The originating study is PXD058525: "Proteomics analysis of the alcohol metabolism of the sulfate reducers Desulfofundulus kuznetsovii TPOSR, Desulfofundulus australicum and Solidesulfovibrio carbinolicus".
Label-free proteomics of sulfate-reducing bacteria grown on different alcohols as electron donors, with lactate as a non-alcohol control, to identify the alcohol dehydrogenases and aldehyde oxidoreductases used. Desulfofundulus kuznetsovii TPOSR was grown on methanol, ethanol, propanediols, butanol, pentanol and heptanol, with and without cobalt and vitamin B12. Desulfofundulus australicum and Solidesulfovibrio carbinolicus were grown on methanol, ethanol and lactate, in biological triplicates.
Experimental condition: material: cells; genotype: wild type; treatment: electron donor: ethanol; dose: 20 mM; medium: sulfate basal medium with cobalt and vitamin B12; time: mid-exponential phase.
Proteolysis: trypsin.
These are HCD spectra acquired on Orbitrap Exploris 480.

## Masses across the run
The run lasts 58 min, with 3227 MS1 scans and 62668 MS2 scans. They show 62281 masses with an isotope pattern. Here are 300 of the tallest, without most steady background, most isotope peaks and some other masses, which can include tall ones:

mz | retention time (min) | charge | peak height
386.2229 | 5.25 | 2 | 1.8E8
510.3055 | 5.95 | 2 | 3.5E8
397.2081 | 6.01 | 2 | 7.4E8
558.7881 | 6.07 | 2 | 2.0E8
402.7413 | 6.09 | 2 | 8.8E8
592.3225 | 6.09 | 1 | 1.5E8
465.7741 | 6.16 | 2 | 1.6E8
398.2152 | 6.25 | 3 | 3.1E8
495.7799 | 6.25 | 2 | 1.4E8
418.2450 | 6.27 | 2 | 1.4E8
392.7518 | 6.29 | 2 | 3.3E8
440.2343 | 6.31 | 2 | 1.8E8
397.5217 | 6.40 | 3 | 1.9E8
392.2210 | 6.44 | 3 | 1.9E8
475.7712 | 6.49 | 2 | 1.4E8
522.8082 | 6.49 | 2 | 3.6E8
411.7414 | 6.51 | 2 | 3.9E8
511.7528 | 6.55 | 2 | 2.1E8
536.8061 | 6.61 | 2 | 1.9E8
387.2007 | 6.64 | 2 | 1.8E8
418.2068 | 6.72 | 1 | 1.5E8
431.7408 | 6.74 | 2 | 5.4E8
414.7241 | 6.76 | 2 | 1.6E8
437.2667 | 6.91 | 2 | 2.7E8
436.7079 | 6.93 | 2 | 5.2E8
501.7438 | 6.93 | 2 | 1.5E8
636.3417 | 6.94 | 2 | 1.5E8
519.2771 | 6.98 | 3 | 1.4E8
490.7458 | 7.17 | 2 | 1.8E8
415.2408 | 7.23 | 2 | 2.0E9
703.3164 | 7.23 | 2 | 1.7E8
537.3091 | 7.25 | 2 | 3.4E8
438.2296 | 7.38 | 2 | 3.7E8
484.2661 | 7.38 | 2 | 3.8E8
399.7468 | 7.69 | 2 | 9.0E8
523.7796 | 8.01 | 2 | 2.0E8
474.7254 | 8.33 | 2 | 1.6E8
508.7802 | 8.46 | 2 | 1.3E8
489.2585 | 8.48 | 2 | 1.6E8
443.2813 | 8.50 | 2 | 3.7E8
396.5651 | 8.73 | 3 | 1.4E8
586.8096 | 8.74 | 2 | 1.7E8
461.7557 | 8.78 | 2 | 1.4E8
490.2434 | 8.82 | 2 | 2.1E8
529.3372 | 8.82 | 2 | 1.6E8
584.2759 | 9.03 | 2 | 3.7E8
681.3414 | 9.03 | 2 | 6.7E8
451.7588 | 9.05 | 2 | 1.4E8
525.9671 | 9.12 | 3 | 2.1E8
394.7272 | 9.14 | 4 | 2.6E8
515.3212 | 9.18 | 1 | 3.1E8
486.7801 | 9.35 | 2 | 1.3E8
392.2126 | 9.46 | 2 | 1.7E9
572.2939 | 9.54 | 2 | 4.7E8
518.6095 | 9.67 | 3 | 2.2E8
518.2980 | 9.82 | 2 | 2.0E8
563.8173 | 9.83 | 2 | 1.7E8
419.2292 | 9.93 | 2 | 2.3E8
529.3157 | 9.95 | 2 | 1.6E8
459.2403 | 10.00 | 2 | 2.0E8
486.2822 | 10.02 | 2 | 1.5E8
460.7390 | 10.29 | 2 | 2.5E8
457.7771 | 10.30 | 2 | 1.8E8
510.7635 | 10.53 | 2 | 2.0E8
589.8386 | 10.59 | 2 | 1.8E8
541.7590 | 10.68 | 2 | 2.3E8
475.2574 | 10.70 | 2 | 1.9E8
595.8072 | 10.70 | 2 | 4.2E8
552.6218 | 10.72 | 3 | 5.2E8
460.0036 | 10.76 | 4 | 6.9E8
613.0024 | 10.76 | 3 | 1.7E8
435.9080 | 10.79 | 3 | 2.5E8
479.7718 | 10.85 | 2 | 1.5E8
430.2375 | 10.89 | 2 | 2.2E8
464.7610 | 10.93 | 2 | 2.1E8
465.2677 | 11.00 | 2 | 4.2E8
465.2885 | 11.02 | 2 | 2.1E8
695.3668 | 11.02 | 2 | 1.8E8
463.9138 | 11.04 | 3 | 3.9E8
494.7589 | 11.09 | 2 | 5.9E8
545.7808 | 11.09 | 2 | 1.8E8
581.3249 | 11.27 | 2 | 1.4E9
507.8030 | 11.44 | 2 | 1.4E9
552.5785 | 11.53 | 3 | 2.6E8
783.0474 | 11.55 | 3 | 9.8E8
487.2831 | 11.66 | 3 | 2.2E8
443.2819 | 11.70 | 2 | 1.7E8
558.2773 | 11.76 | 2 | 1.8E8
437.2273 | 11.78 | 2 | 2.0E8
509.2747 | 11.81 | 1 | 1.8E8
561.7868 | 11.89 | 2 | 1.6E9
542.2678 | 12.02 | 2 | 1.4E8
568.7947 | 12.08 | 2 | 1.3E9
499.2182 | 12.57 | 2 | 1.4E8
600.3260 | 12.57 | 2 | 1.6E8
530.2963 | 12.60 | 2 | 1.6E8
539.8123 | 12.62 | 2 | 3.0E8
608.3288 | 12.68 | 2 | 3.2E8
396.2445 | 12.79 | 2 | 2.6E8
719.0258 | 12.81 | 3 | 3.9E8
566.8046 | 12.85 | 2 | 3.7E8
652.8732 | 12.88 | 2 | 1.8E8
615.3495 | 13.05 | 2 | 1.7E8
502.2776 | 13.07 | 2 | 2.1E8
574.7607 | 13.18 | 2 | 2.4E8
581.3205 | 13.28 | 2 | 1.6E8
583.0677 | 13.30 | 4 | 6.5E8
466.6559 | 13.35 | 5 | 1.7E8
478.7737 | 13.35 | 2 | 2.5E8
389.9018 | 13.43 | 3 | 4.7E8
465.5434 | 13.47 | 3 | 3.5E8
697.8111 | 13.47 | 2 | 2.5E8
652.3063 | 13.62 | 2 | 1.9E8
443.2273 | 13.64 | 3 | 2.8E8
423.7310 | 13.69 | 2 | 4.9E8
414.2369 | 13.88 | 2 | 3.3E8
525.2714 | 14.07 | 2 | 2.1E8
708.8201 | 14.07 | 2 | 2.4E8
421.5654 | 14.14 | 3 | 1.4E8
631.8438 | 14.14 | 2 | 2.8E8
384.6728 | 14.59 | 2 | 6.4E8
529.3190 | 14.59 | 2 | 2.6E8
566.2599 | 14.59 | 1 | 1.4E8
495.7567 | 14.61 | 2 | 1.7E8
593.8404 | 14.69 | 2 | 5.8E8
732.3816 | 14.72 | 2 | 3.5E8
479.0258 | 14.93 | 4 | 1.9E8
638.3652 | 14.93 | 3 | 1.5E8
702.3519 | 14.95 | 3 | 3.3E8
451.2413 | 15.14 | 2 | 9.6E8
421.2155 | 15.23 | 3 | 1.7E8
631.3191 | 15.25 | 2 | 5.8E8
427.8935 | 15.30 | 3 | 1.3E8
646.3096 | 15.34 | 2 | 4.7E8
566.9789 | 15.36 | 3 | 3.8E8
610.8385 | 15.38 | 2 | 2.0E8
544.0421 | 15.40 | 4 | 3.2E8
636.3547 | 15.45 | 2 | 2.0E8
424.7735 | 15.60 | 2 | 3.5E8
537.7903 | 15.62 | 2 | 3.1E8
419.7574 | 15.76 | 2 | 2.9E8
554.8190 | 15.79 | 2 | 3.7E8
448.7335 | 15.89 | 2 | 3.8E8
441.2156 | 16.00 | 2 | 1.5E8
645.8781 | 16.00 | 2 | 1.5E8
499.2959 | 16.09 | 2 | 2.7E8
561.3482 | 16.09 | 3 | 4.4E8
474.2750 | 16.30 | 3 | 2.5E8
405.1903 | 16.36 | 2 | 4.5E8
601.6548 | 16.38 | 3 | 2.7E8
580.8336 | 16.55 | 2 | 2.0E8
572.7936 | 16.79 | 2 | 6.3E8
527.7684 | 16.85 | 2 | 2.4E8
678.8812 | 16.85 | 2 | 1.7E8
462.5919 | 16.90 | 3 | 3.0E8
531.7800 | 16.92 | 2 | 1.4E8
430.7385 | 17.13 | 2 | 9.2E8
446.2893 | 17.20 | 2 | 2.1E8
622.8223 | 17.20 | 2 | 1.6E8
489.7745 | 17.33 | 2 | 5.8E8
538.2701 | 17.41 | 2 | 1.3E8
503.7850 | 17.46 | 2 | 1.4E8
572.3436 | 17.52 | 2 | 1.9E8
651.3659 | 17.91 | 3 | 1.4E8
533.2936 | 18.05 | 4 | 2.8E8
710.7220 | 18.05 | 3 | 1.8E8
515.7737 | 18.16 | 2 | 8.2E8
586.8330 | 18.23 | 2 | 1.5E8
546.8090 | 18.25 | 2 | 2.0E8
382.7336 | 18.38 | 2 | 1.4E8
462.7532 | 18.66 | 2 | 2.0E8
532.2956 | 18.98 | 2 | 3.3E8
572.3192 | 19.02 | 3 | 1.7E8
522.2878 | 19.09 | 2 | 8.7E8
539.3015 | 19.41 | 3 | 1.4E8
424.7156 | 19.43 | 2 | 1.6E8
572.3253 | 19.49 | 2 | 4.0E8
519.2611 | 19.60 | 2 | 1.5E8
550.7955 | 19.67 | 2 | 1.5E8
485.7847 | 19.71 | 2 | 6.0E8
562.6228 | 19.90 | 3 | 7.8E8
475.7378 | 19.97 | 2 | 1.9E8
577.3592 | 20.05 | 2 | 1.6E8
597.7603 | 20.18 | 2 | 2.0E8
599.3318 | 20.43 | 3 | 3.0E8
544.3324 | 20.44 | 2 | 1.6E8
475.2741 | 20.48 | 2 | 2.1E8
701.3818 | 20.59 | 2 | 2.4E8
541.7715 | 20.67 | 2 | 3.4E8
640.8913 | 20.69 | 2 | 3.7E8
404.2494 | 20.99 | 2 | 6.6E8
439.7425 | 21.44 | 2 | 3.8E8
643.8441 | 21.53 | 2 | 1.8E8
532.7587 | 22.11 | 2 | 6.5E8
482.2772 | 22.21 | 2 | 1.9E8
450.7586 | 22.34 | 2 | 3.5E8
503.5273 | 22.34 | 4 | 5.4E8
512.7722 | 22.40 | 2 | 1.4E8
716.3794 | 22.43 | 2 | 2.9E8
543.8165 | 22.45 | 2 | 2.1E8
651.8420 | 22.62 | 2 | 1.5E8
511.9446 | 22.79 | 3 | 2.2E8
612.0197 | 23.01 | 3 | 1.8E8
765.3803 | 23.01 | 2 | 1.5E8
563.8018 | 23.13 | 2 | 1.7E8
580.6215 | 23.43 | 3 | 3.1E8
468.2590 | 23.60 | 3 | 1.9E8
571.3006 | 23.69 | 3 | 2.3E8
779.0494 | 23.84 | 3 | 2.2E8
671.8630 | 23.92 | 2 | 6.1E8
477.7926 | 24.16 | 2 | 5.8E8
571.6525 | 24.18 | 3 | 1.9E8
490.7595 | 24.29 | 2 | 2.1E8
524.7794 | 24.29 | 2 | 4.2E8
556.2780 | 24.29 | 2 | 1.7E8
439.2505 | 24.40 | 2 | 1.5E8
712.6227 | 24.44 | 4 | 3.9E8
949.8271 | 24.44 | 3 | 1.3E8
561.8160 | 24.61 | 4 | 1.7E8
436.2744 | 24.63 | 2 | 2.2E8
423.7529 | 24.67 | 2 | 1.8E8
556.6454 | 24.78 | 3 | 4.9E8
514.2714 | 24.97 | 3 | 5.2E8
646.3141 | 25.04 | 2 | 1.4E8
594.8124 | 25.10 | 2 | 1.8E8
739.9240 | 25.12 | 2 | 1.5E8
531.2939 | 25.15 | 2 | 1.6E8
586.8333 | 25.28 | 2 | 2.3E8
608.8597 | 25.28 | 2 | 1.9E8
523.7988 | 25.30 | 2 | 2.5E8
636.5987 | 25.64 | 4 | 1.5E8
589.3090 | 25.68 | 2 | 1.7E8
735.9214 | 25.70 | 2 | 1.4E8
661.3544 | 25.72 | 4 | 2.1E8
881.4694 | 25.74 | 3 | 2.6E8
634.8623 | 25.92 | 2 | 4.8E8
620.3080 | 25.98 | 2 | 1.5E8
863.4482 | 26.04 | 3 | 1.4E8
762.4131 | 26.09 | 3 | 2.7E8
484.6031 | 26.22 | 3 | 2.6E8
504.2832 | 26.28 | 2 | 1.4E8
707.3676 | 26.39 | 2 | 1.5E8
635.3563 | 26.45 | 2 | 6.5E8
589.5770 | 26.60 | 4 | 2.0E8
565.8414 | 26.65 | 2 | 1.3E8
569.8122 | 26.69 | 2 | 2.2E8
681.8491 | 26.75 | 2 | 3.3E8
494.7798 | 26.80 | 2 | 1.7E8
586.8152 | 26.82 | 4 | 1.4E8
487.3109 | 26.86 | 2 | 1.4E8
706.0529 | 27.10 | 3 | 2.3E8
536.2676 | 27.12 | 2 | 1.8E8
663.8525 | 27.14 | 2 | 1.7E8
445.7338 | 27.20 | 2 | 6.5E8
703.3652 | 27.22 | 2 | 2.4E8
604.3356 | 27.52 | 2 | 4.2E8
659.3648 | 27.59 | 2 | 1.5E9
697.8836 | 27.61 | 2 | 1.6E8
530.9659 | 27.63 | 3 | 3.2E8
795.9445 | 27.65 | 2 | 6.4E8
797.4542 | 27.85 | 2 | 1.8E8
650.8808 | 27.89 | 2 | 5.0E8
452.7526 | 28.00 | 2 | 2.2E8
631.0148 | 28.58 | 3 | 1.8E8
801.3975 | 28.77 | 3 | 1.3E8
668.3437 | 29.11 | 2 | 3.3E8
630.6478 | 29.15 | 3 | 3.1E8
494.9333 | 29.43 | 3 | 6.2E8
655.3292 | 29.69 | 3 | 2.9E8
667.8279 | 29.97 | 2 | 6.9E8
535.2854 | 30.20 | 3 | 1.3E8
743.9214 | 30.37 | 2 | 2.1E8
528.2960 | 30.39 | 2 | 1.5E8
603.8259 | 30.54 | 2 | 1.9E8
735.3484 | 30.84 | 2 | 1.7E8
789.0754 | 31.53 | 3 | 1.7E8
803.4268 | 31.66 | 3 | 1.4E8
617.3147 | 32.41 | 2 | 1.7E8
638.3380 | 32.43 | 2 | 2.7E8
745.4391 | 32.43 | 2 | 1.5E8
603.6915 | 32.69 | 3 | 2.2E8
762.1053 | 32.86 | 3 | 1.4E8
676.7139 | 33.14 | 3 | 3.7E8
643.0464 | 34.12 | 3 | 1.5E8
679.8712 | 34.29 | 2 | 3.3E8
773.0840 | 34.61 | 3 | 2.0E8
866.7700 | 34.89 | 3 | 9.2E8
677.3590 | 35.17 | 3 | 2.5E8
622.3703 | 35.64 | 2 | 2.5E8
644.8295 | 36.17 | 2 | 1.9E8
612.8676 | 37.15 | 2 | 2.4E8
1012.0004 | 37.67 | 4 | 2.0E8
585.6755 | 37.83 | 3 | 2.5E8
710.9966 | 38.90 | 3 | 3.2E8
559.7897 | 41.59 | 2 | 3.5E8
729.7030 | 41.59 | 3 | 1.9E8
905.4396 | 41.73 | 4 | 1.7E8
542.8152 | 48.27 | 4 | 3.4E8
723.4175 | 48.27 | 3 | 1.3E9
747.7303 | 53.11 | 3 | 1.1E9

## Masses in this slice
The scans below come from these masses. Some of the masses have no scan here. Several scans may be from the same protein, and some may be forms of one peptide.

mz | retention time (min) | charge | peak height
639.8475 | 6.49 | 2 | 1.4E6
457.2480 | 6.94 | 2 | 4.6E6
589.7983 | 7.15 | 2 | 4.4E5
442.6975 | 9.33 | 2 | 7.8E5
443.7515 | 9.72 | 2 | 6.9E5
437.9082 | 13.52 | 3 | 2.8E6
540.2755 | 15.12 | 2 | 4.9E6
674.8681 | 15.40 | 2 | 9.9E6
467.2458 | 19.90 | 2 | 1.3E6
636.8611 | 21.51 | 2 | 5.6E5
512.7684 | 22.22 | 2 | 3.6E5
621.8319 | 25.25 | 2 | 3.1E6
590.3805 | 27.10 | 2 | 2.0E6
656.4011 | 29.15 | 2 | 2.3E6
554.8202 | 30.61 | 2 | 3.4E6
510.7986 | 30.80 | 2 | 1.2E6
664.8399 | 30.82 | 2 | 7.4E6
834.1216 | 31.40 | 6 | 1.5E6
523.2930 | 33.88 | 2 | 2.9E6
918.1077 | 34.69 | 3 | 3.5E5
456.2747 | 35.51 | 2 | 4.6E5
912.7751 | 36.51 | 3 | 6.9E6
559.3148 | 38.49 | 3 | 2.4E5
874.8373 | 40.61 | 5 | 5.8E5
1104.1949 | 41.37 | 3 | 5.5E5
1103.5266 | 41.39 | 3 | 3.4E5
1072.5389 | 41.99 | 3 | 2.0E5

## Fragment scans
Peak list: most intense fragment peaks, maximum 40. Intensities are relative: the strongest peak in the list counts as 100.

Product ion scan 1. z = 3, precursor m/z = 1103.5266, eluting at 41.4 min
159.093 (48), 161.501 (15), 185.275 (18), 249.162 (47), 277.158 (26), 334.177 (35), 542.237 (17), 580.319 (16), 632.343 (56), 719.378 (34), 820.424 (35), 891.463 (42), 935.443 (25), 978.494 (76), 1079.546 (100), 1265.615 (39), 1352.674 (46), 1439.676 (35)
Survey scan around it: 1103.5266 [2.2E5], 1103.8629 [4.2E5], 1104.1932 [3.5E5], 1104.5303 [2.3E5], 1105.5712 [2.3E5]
Rank 1: IYGVFFANHNFTGWNTSSWTSATSPTTWK (prob. 90%)
Annotation:
- 159.093: immonium W
- 249.162: a_2
- 277.158: b_2
- 334.177: b_3
- 580.319: b_5
- 632.343: y_5
- 719.378: y_6
- 820.424: y_7
- 891.463: y_8
- 935.443: b_16++
- 978.494: y_9
- 1079.546: y_10
- 1265.615: y_11
- 1352.674: y_12
- 1439.676: y_13

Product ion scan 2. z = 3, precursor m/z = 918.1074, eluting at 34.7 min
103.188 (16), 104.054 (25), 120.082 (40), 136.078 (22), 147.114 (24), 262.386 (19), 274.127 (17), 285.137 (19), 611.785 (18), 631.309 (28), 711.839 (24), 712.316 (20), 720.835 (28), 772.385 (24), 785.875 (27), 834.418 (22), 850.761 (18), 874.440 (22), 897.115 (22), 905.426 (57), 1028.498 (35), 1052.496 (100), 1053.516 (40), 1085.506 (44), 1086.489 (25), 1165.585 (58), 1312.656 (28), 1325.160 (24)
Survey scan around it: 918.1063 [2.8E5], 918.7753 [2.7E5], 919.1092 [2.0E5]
Rank 1: MPM(+15.99)VRPNWGPGNSFLFDDSQELAK (prob. 65%); or M(+15.99)PMVRPNWGPGNSFLFDDSQELAK (prob. 25%)
Annotation, assuming the first:
- 104.054: immonium M
- 120.082: immonium F
- 147.114: y_1
- 611.785: b_11-NH3++
- 631.309: b_5
- 711.839: b_13-H2O++
- 712.316: b_13-NH3++
- 720.835: b_13++
- 772.385: y_7-H2O
- 785.875: y_14++
- 905.426: y_8
- 1028.498: b_8
- 1052.496: y_9
- 1085.506: b_9
- 1165.585: y_10
- 1312.656: y_11

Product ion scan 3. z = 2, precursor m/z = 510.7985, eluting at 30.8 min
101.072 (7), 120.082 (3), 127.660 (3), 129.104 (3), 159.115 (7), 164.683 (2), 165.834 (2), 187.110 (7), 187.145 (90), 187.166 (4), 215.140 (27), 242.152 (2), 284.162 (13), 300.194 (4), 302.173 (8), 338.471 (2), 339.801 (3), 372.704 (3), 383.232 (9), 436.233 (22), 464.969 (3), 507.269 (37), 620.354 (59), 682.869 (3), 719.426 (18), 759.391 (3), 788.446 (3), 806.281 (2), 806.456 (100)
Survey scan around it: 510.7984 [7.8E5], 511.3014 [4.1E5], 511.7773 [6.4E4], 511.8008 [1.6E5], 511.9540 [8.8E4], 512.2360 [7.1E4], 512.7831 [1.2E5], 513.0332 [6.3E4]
Rank 1: TLSVLAGFGR (prob. 99%)
Annotation:
- 120.082: immonium F
- 159.115: internal SV-CO
- 187.110: internal SV
- 187.145: a_2
- 215.140: b_2
- 242.152: internal LAG
- 284.162: b_3-H2O
- 300.194: internal LSV
- 302.173: b_3
- 383.232: b_4-H2O
- 436.233: y_4
- 507.269: y_5
- 620.354: y_6
- 719.426: y_7
- 788.446: y_8-H2O
- 806.456: y_8

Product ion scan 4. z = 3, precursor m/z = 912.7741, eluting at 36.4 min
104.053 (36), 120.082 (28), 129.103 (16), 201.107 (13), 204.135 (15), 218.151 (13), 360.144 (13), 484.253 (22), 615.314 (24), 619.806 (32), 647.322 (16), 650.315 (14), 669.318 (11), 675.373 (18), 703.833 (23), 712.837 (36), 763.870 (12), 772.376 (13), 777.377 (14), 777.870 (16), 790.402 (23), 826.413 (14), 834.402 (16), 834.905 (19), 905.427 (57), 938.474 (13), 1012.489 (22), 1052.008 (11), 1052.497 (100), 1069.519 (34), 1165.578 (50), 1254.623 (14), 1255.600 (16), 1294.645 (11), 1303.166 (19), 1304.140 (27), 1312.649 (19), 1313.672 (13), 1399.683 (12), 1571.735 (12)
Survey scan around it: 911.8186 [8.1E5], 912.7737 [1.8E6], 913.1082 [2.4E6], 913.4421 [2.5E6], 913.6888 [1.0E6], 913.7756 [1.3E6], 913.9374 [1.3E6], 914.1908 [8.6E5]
Rank 1: MPMVRPNWGPGNSFLFDDSQELAK (prob. 99%)
Annotation:
- 104.053: immonium M
- 120.082: immonium F
- 129.103: y_1-H2O
- 201.107: a_2
- 218.151: y_2
- 360.144: b_3
- 615.314: b_5
- 669.318: b_12++
- 675.373: y_6
- 703.833: b_13-H2O++
- 712.837: b_13++
- 790.402: y_7
- 826.413: b_7
- 834.402: y_15++
- 834.905: y_15++ isotope
- 905.427: y_8
- 1012.489: b_8
- 1052.497: y_9
- 1069.519: b_9
- 1165.578: y_10
- 1254.623: y_22++
- 1294.645: y_11-H2O
- 1312.649: y_11
- 1399.683: y_12
- 1571.735: b_14

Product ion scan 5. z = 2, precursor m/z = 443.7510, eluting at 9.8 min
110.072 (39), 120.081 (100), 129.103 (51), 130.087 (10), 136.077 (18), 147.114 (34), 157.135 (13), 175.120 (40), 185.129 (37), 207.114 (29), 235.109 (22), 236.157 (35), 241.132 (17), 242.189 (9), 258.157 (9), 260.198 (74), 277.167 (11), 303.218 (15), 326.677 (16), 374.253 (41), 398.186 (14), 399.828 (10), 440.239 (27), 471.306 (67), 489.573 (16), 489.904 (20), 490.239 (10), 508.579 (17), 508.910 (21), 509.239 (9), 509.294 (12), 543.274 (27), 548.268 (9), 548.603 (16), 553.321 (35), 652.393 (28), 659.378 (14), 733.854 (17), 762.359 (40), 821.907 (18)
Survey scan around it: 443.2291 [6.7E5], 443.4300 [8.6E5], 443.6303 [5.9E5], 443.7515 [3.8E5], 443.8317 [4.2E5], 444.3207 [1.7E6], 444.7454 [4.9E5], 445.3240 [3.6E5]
Rank 1: AYVLHAGR (prob. 98%)
Annotation:
- 110.072: immonium H
- 136.077: immonium Y
- 175.120: y_1
- 207.114: a_2
- 235.109: b_2
- 277.167: y_5++
- 440.239: y_4
- 553.321: y_5
- 652.393: y_6

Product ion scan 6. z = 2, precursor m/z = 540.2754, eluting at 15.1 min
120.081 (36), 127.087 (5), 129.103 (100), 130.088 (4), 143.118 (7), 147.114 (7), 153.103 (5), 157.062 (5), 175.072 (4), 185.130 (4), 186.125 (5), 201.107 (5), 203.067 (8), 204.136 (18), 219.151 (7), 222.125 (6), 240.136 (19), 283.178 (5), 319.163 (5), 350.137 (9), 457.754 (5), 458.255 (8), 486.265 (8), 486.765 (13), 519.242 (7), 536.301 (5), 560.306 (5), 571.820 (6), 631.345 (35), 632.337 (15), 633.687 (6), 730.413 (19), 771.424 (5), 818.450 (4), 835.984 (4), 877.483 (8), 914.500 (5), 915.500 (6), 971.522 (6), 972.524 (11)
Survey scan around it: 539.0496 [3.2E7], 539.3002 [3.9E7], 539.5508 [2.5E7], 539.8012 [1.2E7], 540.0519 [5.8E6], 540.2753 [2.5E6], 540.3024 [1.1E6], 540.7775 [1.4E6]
Rank 1: SDFVANEAVK (prob. 99%)
Annotation:
- 120.081: immonium F
- 129.103: y_1-H2O
- 130.088: y_1-NH3
- 147.114: y_1
- 175.072: a_2
- 203.067: b_2
- 350.137: b_3
- 560.306: y_5
- 631.345: y_6
- 730.413: y_7
- 877.483: y_8
Likely also present: EKPMKGEVIAVGPGKLAEDGK, charge 4, m/z 539.05; its peaks: y_2 204.136, y_3 319.163, y_5 519.242, y_9 914.500, y_10 971.522

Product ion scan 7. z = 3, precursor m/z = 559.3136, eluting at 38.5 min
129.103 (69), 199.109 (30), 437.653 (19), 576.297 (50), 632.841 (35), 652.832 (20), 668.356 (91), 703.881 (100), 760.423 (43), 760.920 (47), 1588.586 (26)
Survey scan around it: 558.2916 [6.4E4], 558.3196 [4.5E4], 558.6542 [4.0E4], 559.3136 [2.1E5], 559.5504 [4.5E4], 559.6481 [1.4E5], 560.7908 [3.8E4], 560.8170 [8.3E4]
Rank 1: GVLAALAGLYEETGRR (prob. 90%)
Annotation:
- 129.103: a_2
- 576.297: y_10++
- 632.841: y_11++
- 668.356: y_12++
- 703.881: y_13++
- 760.423: y_14++
- 760.920: y_14++ isotope

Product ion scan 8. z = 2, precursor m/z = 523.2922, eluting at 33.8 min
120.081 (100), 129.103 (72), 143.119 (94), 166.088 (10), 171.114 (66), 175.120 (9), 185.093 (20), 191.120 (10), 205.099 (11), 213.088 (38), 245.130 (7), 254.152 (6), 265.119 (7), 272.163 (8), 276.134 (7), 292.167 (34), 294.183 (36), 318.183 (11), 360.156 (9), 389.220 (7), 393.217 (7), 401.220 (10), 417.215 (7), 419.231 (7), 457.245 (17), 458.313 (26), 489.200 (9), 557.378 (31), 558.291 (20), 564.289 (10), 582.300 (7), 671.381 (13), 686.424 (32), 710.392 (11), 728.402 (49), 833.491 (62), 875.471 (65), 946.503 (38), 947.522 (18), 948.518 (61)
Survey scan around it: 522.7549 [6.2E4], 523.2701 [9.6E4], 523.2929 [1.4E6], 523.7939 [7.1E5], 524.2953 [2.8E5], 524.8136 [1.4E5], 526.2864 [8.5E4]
Rank 1: VAFGLTYKF (prob. 99%)
Annotation:
- 120.081: immonium F
- 143.119: a_2
- 166.088: y_1
- 171.114: b_2
- 205.099: internal FG
- 254.152: internal GLT-H2O
- 265.119: internal TY
- 272.163: internal GLT
- 276.134: internal AFG
- 292.167: internal YK
- 294.183: y_2
- 318.183: b_3
- 389.220: internal AFGL
- 393.217: internal TYK
- 419.231: internal FGLT
- 457.245: y_3
- 558.291: y_4
- 671.381: y_5
- 710.392: y_6-H2O
- 728.402: y_6
- 875.471: y_7
- 946.503: y_8

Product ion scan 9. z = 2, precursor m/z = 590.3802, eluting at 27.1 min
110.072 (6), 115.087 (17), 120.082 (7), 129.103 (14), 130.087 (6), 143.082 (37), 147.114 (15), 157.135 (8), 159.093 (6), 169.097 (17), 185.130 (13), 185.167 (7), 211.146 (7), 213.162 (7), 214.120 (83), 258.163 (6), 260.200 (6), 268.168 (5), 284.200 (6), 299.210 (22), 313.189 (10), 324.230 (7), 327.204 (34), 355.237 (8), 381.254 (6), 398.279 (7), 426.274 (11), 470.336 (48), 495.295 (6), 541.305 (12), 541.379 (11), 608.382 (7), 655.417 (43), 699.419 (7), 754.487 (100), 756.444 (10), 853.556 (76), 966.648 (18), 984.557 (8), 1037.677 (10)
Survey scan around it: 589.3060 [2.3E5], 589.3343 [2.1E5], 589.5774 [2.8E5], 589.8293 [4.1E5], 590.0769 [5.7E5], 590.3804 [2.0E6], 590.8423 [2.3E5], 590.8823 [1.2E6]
Rank 1: AAALVVNAPLIK (prob. 99%)
Annotation:
- 115.087: a_2
- 129.103: y_1-H2O
- 130.087: y_1-NH3
- 143.082: b_2
- 147.114: y_1
- 157.135: internal AL-CO
- 169.097: internal AP
- 185.130: internal AL
- 185.167: internal LV-CO
- 211.146: internal PL
- 213.162: internal LV
- 214.120: b_3
- 260.200: y_2
- 284.200: internal ALV
- 299.210: a_4
- 313.189: internal VVN
- 324.230: internal PLI
- 327.204: b_4
- 355.237: internal AALV
- 398.279: a_5
- 426.274: b_5
- 470.336: y_4
- 541.379: y_5
- 655.417: y_6
- 754.487: y_7
- 853.556: y_8
- 966.648: y_9
- 1037.677: y_10

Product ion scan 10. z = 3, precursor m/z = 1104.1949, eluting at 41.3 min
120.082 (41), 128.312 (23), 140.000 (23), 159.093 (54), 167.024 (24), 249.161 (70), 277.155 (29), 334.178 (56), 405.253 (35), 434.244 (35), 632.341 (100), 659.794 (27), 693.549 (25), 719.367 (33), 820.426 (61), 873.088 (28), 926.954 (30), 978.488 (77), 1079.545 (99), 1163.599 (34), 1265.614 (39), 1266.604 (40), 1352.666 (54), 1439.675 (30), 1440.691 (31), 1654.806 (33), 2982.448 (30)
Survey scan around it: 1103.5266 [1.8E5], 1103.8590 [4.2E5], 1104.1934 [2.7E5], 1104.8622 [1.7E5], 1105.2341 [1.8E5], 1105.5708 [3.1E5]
Rank 1: IYGVFFANHNFTGWNTSSWTSATSPTTWK isolated at M+2 (prob. 85%)
Annotation:
- 120.082: immonium F
- 159.093: immonium W
- 249.161: a_2
- 277.155: b_2
- 334.178: b_3
- 434.244: y_3
- 632.341: y_5
- 719.367: y_6
- 820.426: y_7
- 978.488: y_9
- 1079.545: y_10
- 1265.614: y_11
- 1352.666: y_12
- 1439.675: y_13
- 1654.806: b_14

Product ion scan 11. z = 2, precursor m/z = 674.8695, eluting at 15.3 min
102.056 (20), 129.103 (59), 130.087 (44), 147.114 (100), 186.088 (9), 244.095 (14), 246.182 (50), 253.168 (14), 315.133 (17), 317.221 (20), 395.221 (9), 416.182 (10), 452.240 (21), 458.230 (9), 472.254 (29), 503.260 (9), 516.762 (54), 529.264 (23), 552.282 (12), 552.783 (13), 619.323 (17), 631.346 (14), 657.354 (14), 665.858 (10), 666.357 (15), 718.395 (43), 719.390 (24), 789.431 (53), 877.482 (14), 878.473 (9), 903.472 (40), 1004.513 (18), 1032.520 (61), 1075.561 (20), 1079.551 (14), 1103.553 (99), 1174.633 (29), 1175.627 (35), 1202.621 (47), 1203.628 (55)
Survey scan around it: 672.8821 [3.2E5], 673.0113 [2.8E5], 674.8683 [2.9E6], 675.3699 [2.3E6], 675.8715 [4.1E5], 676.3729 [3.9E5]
Compared with scan 6, the neutral mass is about 269.19 Da heavier. Recurring here: scan 6's y_1, y_6 and y_8. Shifted by that mass: scan 6's b_2 to 472.254 (b_4 here), b_3 to 619.323 (b_5 here).
Rank 1: LRSDFVANEAVK (prob. 99%)
Annotation:
- 102.056: immonium E
- 129.103: y_1-H2O
- 130.087: y_1-NH3
- 147.114: y_1
- 186.088: internal AN
- 244.095: internal NE
- 246.182: y_2
- 253.168: b_2-NH3
- 315.133: internal ANE
- 317.221: y_3
- 395.221: b_7++
- 452.240: b_8++
- 472.254: b_4
- 516.762: b_9++
- 552.282: b_10++
- 552.783: b_10++ isotope
- 619.323: b_5
- 631.346: y_6
- 665.858: prec-H2O++
- 666.357: prec-NH3++
- 718.395: b_6
- 789.431: b_7
- 877.482: y_8
- 903.472: b_8
- 1032.520: b_9
- 1075.561: a_10
- 1079.551: y_10
- 1103.553: b_10
- 1174.633: a_11
- 1175.627: a_11 isotope
- 1202.621: b_11
- 1203.628: b_11 isotope

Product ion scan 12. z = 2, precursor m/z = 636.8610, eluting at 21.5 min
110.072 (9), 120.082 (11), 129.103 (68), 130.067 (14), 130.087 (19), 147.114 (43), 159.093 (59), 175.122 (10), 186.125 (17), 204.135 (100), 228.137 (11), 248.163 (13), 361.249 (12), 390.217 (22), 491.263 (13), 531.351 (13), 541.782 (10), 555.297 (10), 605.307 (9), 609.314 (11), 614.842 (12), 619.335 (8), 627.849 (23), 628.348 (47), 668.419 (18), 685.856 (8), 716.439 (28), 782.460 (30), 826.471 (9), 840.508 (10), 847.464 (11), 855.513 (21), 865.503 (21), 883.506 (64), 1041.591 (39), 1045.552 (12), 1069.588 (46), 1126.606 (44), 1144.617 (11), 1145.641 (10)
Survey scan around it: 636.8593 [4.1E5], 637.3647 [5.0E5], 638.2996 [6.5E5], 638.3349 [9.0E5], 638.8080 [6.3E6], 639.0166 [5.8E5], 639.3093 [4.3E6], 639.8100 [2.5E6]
Rank 1: LGIRVENTWGK (prob. 99%)
Annotation:
- 129.103: y_1-H2O
- 130.087: y_1-NH3
- 147.114: y_1
- 159.093: immonium W
- 186.125: y_2-H2O
- 204.135: y_2
- 390.217: y_3
- 491.263: y_4
- 555.297: b_10-NH3++
- 605.307: y_5
- 627.849: prec-H2O++
- 628.348: prec-NH3++
- 668.419: b_6
- 782.460: b_7
- 855.513: a_8
- 865.503: b_8-H2O
- 883.506: b_8
- 1041.591: a_9
- 1069.588: b_9
- 1126.606: b_10

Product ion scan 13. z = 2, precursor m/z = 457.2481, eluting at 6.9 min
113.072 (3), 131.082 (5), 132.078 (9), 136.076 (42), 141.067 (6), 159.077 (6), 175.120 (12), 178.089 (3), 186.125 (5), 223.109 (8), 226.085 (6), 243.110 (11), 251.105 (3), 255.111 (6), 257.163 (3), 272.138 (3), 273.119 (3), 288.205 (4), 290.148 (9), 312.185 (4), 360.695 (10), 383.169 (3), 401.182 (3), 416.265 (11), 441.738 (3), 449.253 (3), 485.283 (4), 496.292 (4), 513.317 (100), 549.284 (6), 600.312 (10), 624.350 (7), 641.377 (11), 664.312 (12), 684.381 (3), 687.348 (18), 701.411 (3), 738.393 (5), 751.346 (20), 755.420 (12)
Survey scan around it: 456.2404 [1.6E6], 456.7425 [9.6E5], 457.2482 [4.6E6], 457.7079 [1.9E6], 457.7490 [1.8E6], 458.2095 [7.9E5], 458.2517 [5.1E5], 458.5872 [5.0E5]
Rank 1: GTNQPGAIR (prob. 99%)
Annotation:
- 131.082: a_2
- 141.067: b_2-H2O
- 159.077: b_2
- 175.120: y_1
- 243.110: internal NQ
- 255.111: b_3-H2O
- 257.163: y_5++
- 273.119: b_3
- 288.205: y_2
- 383.169: b_4-H2O
- 401.182: b_4
- 416.265: y_4
- 496.292: y_5-NH3
- 513.317: y_5
- 624.350: y_6-NH3
- 641.377: y_6
- 738.393: y_7-NH3
- 755.420: y_7

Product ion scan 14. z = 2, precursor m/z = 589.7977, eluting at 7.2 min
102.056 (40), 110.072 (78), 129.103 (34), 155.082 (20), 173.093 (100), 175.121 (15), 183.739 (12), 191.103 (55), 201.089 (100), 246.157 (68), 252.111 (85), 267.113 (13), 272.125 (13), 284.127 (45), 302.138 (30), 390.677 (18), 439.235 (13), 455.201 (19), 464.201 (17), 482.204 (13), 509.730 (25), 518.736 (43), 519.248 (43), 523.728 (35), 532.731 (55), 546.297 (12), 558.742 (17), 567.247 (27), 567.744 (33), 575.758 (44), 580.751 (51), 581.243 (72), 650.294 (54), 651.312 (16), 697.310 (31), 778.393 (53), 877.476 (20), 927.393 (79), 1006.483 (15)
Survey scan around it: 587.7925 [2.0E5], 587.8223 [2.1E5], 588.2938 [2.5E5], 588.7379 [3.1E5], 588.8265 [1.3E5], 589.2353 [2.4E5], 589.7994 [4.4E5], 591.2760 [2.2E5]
Rank 1: ATEVKMTGDAR (prob. 99%)
Annotation:
- 102.056: immonium E
- 155.082: b_2-H2O
- 173.093: b_2
- 175.121: y_1
- 246.157: y_2
- 284.127: b_3-H2O
- 302.138: b_3
- 439.235: y_8++
- 519.248: y_5
- 650.294: y_6
- 778.393: y_7

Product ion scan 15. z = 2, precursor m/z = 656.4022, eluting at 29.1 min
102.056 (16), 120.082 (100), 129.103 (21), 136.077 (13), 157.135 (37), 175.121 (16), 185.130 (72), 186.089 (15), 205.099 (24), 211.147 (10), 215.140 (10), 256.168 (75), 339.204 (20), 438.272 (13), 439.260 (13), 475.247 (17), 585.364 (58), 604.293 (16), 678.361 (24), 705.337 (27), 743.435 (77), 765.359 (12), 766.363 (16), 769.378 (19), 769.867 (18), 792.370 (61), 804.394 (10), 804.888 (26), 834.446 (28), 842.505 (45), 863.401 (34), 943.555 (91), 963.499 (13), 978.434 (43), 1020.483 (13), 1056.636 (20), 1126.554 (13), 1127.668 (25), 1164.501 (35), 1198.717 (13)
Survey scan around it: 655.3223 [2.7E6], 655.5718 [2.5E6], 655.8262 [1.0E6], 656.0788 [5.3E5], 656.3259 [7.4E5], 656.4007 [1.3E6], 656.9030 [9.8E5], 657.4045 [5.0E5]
Rank 1: IAALTVSAPLIDK (prob. 99%)
Annotation:
- 129.103: y_1-H2O
- 157.135: a_2
- 185.130: b_2
- 211.147: internal PL
- 215.140: internal LT
- 256.168: b_3
- 439.260: internal PLID
- 585.364: y_5
- 743.435: y_7
- 842.505: y_8
- 943.555: y_9
- 1056.636: y_10
- 1127.668: y_11
- 1198.717: y_12

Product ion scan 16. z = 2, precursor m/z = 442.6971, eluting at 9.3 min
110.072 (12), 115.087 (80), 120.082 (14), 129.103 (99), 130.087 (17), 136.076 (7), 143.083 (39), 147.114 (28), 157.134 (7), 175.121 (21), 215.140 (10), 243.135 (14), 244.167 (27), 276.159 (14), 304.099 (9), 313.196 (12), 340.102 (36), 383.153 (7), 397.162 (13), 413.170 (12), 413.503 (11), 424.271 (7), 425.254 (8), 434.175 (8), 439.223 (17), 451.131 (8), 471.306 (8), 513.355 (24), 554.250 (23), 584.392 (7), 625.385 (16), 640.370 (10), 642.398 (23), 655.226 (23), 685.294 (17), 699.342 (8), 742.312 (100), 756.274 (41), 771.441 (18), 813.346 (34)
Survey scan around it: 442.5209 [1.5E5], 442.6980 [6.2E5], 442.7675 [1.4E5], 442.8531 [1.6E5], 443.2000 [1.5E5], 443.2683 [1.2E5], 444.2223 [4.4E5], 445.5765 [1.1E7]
Rank 1: AAGMDYEK (prob. 99%)
Annotation:
- 115.087: a_2
- 129.103: y_1-H2O
- 130.087: y_1-NH3
- 136.076: immonium Y
- 143.083: b_2
- 147.114: y_1
- 276.159: y_2
- 304.099: internal GMD
- 439.223: y_3
- 554.250: y_4
- 685.294: y_5
- 742.312: y_6
- 813.346: y_7

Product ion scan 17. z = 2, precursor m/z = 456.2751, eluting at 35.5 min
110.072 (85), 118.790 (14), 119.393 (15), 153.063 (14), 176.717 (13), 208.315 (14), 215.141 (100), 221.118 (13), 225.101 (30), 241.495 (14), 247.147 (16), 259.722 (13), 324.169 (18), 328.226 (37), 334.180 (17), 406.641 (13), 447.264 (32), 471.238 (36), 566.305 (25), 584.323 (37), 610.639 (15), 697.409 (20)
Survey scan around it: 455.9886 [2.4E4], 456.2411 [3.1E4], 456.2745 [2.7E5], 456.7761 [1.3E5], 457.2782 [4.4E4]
Rank 1: LTFVYLR (prob. 60%)
Annotation:
- 215.141: b_2
- 447.264: prec-H2O++
- 697.409: y_5

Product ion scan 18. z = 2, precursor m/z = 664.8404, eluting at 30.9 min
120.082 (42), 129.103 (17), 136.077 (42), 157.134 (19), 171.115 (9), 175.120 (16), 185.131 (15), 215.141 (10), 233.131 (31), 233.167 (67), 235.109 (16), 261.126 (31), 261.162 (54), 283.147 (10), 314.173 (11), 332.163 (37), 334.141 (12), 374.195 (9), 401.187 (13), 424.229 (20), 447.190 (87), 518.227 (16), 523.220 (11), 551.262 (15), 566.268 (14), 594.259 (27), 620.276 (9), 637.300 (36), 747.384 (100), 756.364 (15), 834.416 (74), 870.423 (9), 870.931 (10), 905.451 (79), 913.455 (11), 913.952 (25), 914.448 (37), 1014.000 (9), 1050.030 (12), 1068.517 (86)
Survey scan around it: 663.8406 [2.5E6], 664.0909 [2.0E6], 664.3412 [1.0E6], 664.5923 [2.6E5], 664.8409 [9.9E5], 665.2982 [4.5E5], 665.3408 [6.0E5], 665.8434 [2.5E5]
Rank 1: LFYASPVFGGDR (prob. 99%)
Annotation:
- 120.082: immonium F
- 136.077: immonium Y
- 175.120: y_1
- 233.167: a_2
- 235.109: internal YA
- 261.162: b_2
- 374.195: y_7++
- 424.229: b_3
- 551.262: y_5
- 747.384: y_7
- 834.416: y_8
- 905.451: y_9
- 1068.517: y_10

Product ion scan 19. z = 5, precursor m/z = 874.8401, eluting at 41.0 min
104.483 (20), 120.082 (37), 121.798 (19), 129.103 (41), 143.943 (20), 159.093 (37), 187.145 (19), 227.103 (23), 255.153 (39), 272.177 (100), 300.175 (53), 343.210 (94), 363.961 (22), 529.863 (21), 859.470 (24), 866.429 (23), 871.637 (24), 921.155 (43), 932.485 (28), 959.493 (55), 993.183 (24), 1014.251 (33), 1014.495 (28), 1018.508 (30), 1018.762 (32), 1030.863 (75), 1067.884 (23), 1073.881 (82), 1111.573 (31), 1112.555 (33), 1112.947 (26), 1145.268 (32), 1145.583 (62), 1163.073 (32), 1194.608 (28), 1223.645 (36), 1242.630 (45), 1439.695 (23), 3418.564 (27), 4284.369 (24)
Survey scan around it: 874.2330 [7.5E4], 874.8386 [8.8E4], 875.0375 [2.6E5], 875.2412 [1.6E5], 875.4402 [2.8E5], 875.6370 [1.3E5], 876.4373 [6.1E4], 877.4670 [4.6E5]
Rank 1: no reliable match

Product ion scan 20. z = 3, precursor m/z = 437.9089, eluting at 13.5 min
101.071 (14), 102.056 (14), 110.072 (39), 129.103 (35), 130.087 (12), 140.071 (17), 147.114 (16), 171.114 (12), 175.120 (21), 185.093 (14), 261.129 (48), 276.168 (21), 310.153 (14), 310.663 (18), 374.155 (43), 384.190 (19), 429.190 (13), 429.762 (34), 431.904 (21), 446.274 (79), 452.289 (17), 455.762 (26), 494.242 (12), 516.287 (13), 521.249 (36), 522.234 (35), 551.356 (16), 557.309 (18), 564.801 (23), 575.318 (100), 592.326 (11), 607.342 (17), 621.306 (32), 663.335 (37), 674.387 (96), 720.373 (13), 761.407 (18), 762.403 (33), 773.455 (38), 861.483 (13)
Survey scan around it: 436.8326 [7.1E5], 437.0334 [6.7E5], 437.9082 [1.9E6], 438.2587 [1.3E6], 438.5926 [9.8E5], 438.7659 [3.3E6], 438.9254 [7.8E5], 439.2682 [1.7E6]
Rank 1: QTTAHVVEGLTR (prob. 99%)
Annotation:
- 101.071: a_1
- 102.056: immonium E
- 110.072: immonium H
- 171.114: internal GL
- 175.120: y_1
- 261.129: b_5-H2O++
- 276.168: y_2
- 310.153: internal TAH
- 310.663: b_6-H2O++
- 384.190: b_4-H2O
- 431.904: prec-H2O+++
- 446.274: y_4
- 455.762: y_8++
- 521.249: b_5-H2O
- 522.234: b_5-NH3
- 557.309: y_5-H2O
- 575.318: y_5
- 592.326: y_11++
- 621.306: b_6-NH3
- 674.387: y_6
- 720.373: b_7-NH3
- 773.455: y_7

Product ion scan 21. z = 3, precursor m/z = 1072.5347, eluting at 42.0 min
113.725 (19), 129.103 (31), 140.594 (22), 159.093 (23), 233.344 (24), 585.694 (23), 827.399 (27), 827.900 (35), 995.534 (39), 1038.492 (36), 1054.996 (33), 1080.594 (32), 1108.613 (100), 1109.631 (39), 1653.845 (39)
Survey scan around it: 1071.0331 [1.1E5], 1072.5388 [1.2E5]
Rank 1: NGSERLPQILPNWGPGNSFLFDDSQELGK (prob. 60%)
Annotation:
- 129.103: y_1-H2O
- 159.093: immonium W
- 827.399: y_15++
- 827.900: y_15++ isotope
- 995.534: b_9
- 1038.492: y_9
- 1108.613: b_10

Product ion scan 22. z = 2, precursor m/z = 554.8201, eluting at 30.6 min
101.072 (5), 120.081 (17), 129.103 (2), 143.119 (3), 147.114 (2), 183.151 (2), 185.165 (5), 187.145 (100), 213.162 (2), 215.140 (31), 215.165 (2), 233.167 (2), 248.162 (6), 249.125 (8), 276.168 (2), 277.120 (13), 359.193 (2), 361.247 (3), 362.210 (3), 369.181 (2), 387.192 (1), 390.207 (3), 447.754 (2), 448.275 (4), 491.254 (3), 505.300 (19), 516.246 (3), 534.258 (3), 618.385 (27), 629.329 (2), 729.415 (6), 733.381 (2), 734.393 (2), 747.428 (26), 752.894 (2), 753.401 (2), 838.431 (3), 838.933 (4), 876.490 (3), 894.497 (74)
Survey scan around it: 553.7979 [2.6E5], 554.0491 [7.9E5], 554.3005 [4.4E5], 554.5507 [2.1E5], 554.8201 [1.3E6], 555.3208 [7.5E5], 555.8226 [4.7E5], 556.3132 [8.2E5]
Rank 1: TLFEIGSITK (prob. 99%)
Annotation:
- 120.081: immonium F
- 129.103: y_1-H2O
- 147.114: y_1
- 187.145: a_2
- 215.140: b_2
- 248.162: y_2
- 249.125: internal FE-CO
- 277.120: internal FE
- 359.193: internal GSIT
- 361.247: y_3
- 362.210: b_3
- 387.192: internal EIGS
- 390.207: internal LFE
- 447.754: y_8++
- 448.275: y_4
- 491.254: b_4
- 505.300: y_5
- 618.385: y_6
- 729.415: y_7-H2O
- 747.428: y_7
- 876.490: y_8-H2O
- 894.497: y_8

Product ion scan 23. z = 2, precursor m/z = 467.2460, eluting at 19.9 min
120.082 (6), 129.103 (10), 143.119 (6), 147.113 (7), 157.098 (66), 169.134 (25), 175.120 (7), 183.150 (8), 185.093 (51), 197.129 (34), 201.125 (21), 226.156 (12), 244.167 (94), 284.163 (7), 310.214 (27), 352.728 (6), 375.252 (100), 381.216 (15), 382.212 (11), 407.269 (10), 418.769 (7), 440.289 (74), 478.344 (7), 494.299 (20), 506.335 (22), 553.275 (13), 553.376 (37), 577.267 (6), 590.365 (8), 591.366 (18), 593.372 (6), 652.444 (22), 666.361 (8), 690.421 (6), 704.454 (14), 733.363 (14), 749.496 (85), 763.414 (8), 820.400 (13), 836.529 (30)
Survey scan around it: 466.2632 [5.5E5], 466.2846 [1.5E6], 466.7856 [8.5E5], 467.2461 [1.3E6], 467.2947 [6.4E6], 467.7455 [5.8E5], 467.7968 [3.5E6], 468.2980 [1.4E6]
Rank 1: LSGVESWR (prob. 90%)
Annotation:
- 175.120: y_1
- 201.125: b_2
- 577.267: y_4
- 733.363: y_6
- 820.400: y_7
Likely also present: PSPVIPVPK, charge 2, m/z 467.29; its peaks: y_1 147.113, b_2 185.093, y_2 244.167, b_4 381.216, y_4 440.289, b_5 494.299, y_5 553.376, y_6 652.444, b_7 690.421, y_7 749.496, y_8 836.529

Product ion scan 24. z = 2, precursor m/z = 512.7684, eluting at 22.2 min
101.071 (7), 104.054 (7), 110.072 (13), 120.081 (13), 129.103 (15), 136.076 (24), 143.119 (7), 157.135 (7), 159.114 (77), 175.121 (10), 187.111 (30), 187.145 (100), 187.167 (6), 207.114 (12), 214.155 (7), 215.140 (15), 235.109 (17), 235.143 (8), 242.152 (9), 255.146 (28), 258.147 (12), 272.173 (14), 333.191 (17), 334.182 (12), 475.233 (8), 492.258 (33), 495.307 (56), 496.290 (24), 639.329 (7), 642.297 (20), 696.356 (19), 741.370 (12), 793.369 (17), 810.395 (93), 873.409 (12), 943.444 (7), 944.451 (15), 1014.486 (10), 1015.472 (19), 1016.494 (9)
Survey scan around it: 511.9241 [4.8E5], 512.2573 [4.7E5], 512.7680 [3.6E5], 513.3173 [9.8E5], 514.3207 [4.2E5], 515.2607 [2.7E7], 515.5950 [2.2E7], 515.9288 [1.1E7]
Rank 1: TINGFPYGR (prob. 95%)
Annotation:
- 120.081: immonium F
- 136.076: immonium Y
- 175.121: y_1
- 187.145: a_2
- 215.140: b_2
- 475.233: y_4-NH3
- 492.258: y_4
- 639.329: y_5
- 696.356: y_6
- 793.369: y_7-NH3
- 810.395: y_7
Likely also present: SVAYVAAMVGHDGTR, charge 3, m/z 511.92; its peaks: b_2 187.111, b_3 258.147, y_3 333.191, y_6 642.297, y_7 741.370, y_9 943.444, y_10 1014.486

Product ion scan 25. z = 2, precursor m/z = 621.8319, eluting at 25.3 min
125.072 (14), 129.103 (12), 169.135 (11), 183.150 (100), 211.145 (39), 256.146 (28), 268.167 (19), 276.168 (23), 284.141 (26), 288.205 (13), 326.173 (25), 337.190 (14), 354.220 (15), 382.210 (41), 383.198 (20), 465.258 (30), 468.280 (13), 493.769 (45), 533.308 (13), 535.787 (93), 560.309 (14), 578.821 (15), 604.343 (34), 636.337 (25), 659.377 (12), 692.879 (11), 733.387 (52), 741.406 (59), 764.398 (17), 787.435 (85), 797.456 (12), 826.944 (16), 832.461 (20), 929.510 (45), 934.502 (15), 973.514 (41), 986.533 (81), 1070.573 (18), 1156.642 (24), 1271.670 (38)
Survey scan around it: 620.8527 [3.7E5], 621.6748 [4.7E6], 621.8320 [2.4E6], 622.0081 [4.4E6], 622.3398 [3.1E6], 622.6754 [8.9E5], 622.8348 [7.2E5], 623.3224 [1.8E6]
Rank 1: ATPWGAVAVAGDK (prob. 90%)
Annotation:
- 129.103: y_1-H2O
- 535.787: y_11++
- 560.309: y_6
- 659.377: y_7
- 787.435: y_9
- 973.514: y_10
- 1070.573: y_11

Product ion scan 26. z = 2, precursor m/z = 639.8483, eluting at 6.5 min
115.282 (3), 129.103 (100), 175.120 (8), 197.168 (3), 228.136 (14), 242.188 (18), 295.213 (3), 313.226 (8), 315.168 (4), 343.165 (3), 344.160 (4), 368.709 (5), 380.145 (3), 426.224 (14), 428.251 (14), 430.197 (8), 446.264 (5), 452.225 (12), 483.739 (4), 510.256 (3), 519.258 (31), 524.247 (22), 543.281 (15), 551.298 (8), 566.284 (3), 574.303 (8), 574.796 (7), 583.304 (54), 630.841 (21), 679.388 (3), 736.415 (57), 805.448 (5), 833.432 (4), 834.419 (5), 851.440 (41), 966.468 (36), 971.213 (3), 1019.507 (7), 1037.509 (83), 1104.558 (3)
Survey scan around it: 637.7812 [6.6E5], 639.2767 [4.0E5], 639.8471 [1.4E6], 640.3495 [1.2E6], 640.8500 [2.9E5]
Rank 1: QVLSDYLRER (prob. 40%)
Annotation:
- 175.120: y_1
- 228.136: b_2
- 313.226: a_3
- 368.709: y_5++
- 426.224: y_6++
- 428.251: b_4
- 543.281: b_5
- 630.841: prec-H2O++
- 736.415: y_5
- 833.432: y_6-H2O
- 834.419: y_6-NH3
- 851.440: y_6
- 1104.558: b_9

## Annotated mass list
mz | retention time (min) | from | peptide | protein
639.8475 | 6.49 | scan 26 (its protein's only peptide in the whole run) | QVLSDYLRER (only a guess) | Uncharacterized protein (A0A1M6FAE5), if the peptide is right (rests on one peptide)
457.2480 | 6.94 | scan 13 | GTNQPGAIR | a variant or close relative of Outer membrane homotrimeric porin (A0A4P6I2X6)
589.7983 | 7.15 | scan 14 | ATEVKMTGDAR | Outer membrane homotrimeric porin (A0A4P6I2X6)
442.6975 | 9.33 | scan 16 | AAGMDYEK | Serine hydrolase (A0A4P6HN78)
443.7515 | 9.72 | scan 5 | AYVLHAGR | Serine hydrolase (A0A4P6HN78)
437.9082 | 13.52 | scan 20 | QTTAHVVEGLTR | Serine hydrolase (A0A4P6HN78)
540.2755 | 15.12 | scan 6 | SDFVANEAVK | Outer membrane homotrimeric porin (A0A4P6I2X6)
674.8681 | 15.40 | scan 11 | LRSDFVANEAVK | Outer membrane homotrimeric porin (A0A4P6I2X6)
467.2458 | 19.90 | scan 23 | LSGVESWR | Xylose isomerase (A0A4V0YR03)
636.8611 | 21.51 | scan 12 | LGIRVENTWGK | Outer membrane homotrimeric porin (A0A4P6I2X6)
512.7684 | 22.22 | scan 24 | TINGFPYGR | Xylose isomerase (A0A4V0YR03)
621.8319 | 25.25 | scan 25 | ATPWGAVAVAGDK | a variant or close relative of Outer membrane homotrimeric porin (A0A4P6I2X6)
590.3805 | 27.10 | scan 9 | AAALVVNAPLIK | a variant or close relative of Outer membrane homotrimeric porin (A0A4P6I2X6)
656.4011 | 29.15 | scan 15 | IAALTVSAPLIDK | Outer membrane homotrimeric porin (A0A4P6I2X6)
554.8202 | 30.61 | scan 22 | TLFEIGSITK | Serine hydrolase (A0A4P6HN78)
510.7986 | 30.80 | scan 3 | TLSVLAGFGR | Outer membrane homotrimeric porin (A0A4P6I2X6)
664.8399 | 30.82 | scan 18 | LFYASPVFGGDR | Outer membrane homotrimeric porin (A0A4P6I2X6)
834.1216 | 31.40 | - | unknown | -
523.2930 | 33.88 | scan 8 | VAFGLTYKF | Outer membrane homotrimeric porin (A0A4P6I2X6)
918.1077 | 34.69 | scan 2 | MPM(+15.99)VRPNWGPGNSFLFDDSQELAK (site uncertain) | Outer membrane homotrimeric porin (A0A4P6I2X6)
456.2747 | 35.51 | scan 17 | LTFVYLR (uncertain) | a variant or close relative of Outer membrane homotrimeric porin (A0A4P6I2X6), if the peptide is right
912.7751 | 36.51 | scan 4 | MPMVRPNWGPGNSFLFDDSQELAK | Outer membrane homotrimeric porin (A0A4P6I2X6)
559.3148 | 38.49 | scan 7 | GVLAALAGLYEETGRR | Xylose isomerase (A0A4V0YR03)
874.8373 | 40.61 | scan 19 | unknown | -
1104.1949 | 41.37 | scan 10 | IYGVFFANHNFTGWNTSSWTSATSPTTWK isolated at M+2 | Outer membrane homotrimeric porin (A0A4P6I2X6)
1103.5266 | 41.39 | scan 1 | IYGVFFANHNFTGWNTSSWTSATSPTTWK | Outer membrane homotrimeric porin (A0A4P6I2X6)
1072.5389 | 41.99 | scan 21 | NGSERLPQILPNWGPGNSFLFDDSQELGK (uncertain) | a variant or close relative of Outer membrane homotrimeric porin (A0A4P6I2X6), if the peptide is right

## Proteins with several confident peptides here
- Scans 1, 2, 3, 4, 6, 8, 9, 10, 11, 12, 13, 14, 15, 18 and 25: 13 peptides of Outer membrane homotrimeric porin (C3Y92_13650, A0A4P6I2X6, Solidesulfovibrio carbinolicus) or of its close relatives. Scans 17 and 21 may belong here too.
- Scans 5, 16, 20 and 22: 4 peptides of Serine hydrolase (C3Y92_13620, A0A4P6HN78, Solidesulfovibrio carbinolicus). These scans cover residues 33-44, 82-91, 201-208 and 317-324 of its 370 residues.
- Scans 7, 23 and 24: 3 peptides of Xylose isomerase (C3Y92_13050, A0A4V0YR03, Solidesulfovibrio carbinolicus). These scans cover residues 75-83, 151-166 and 286-293 of its 364 residues.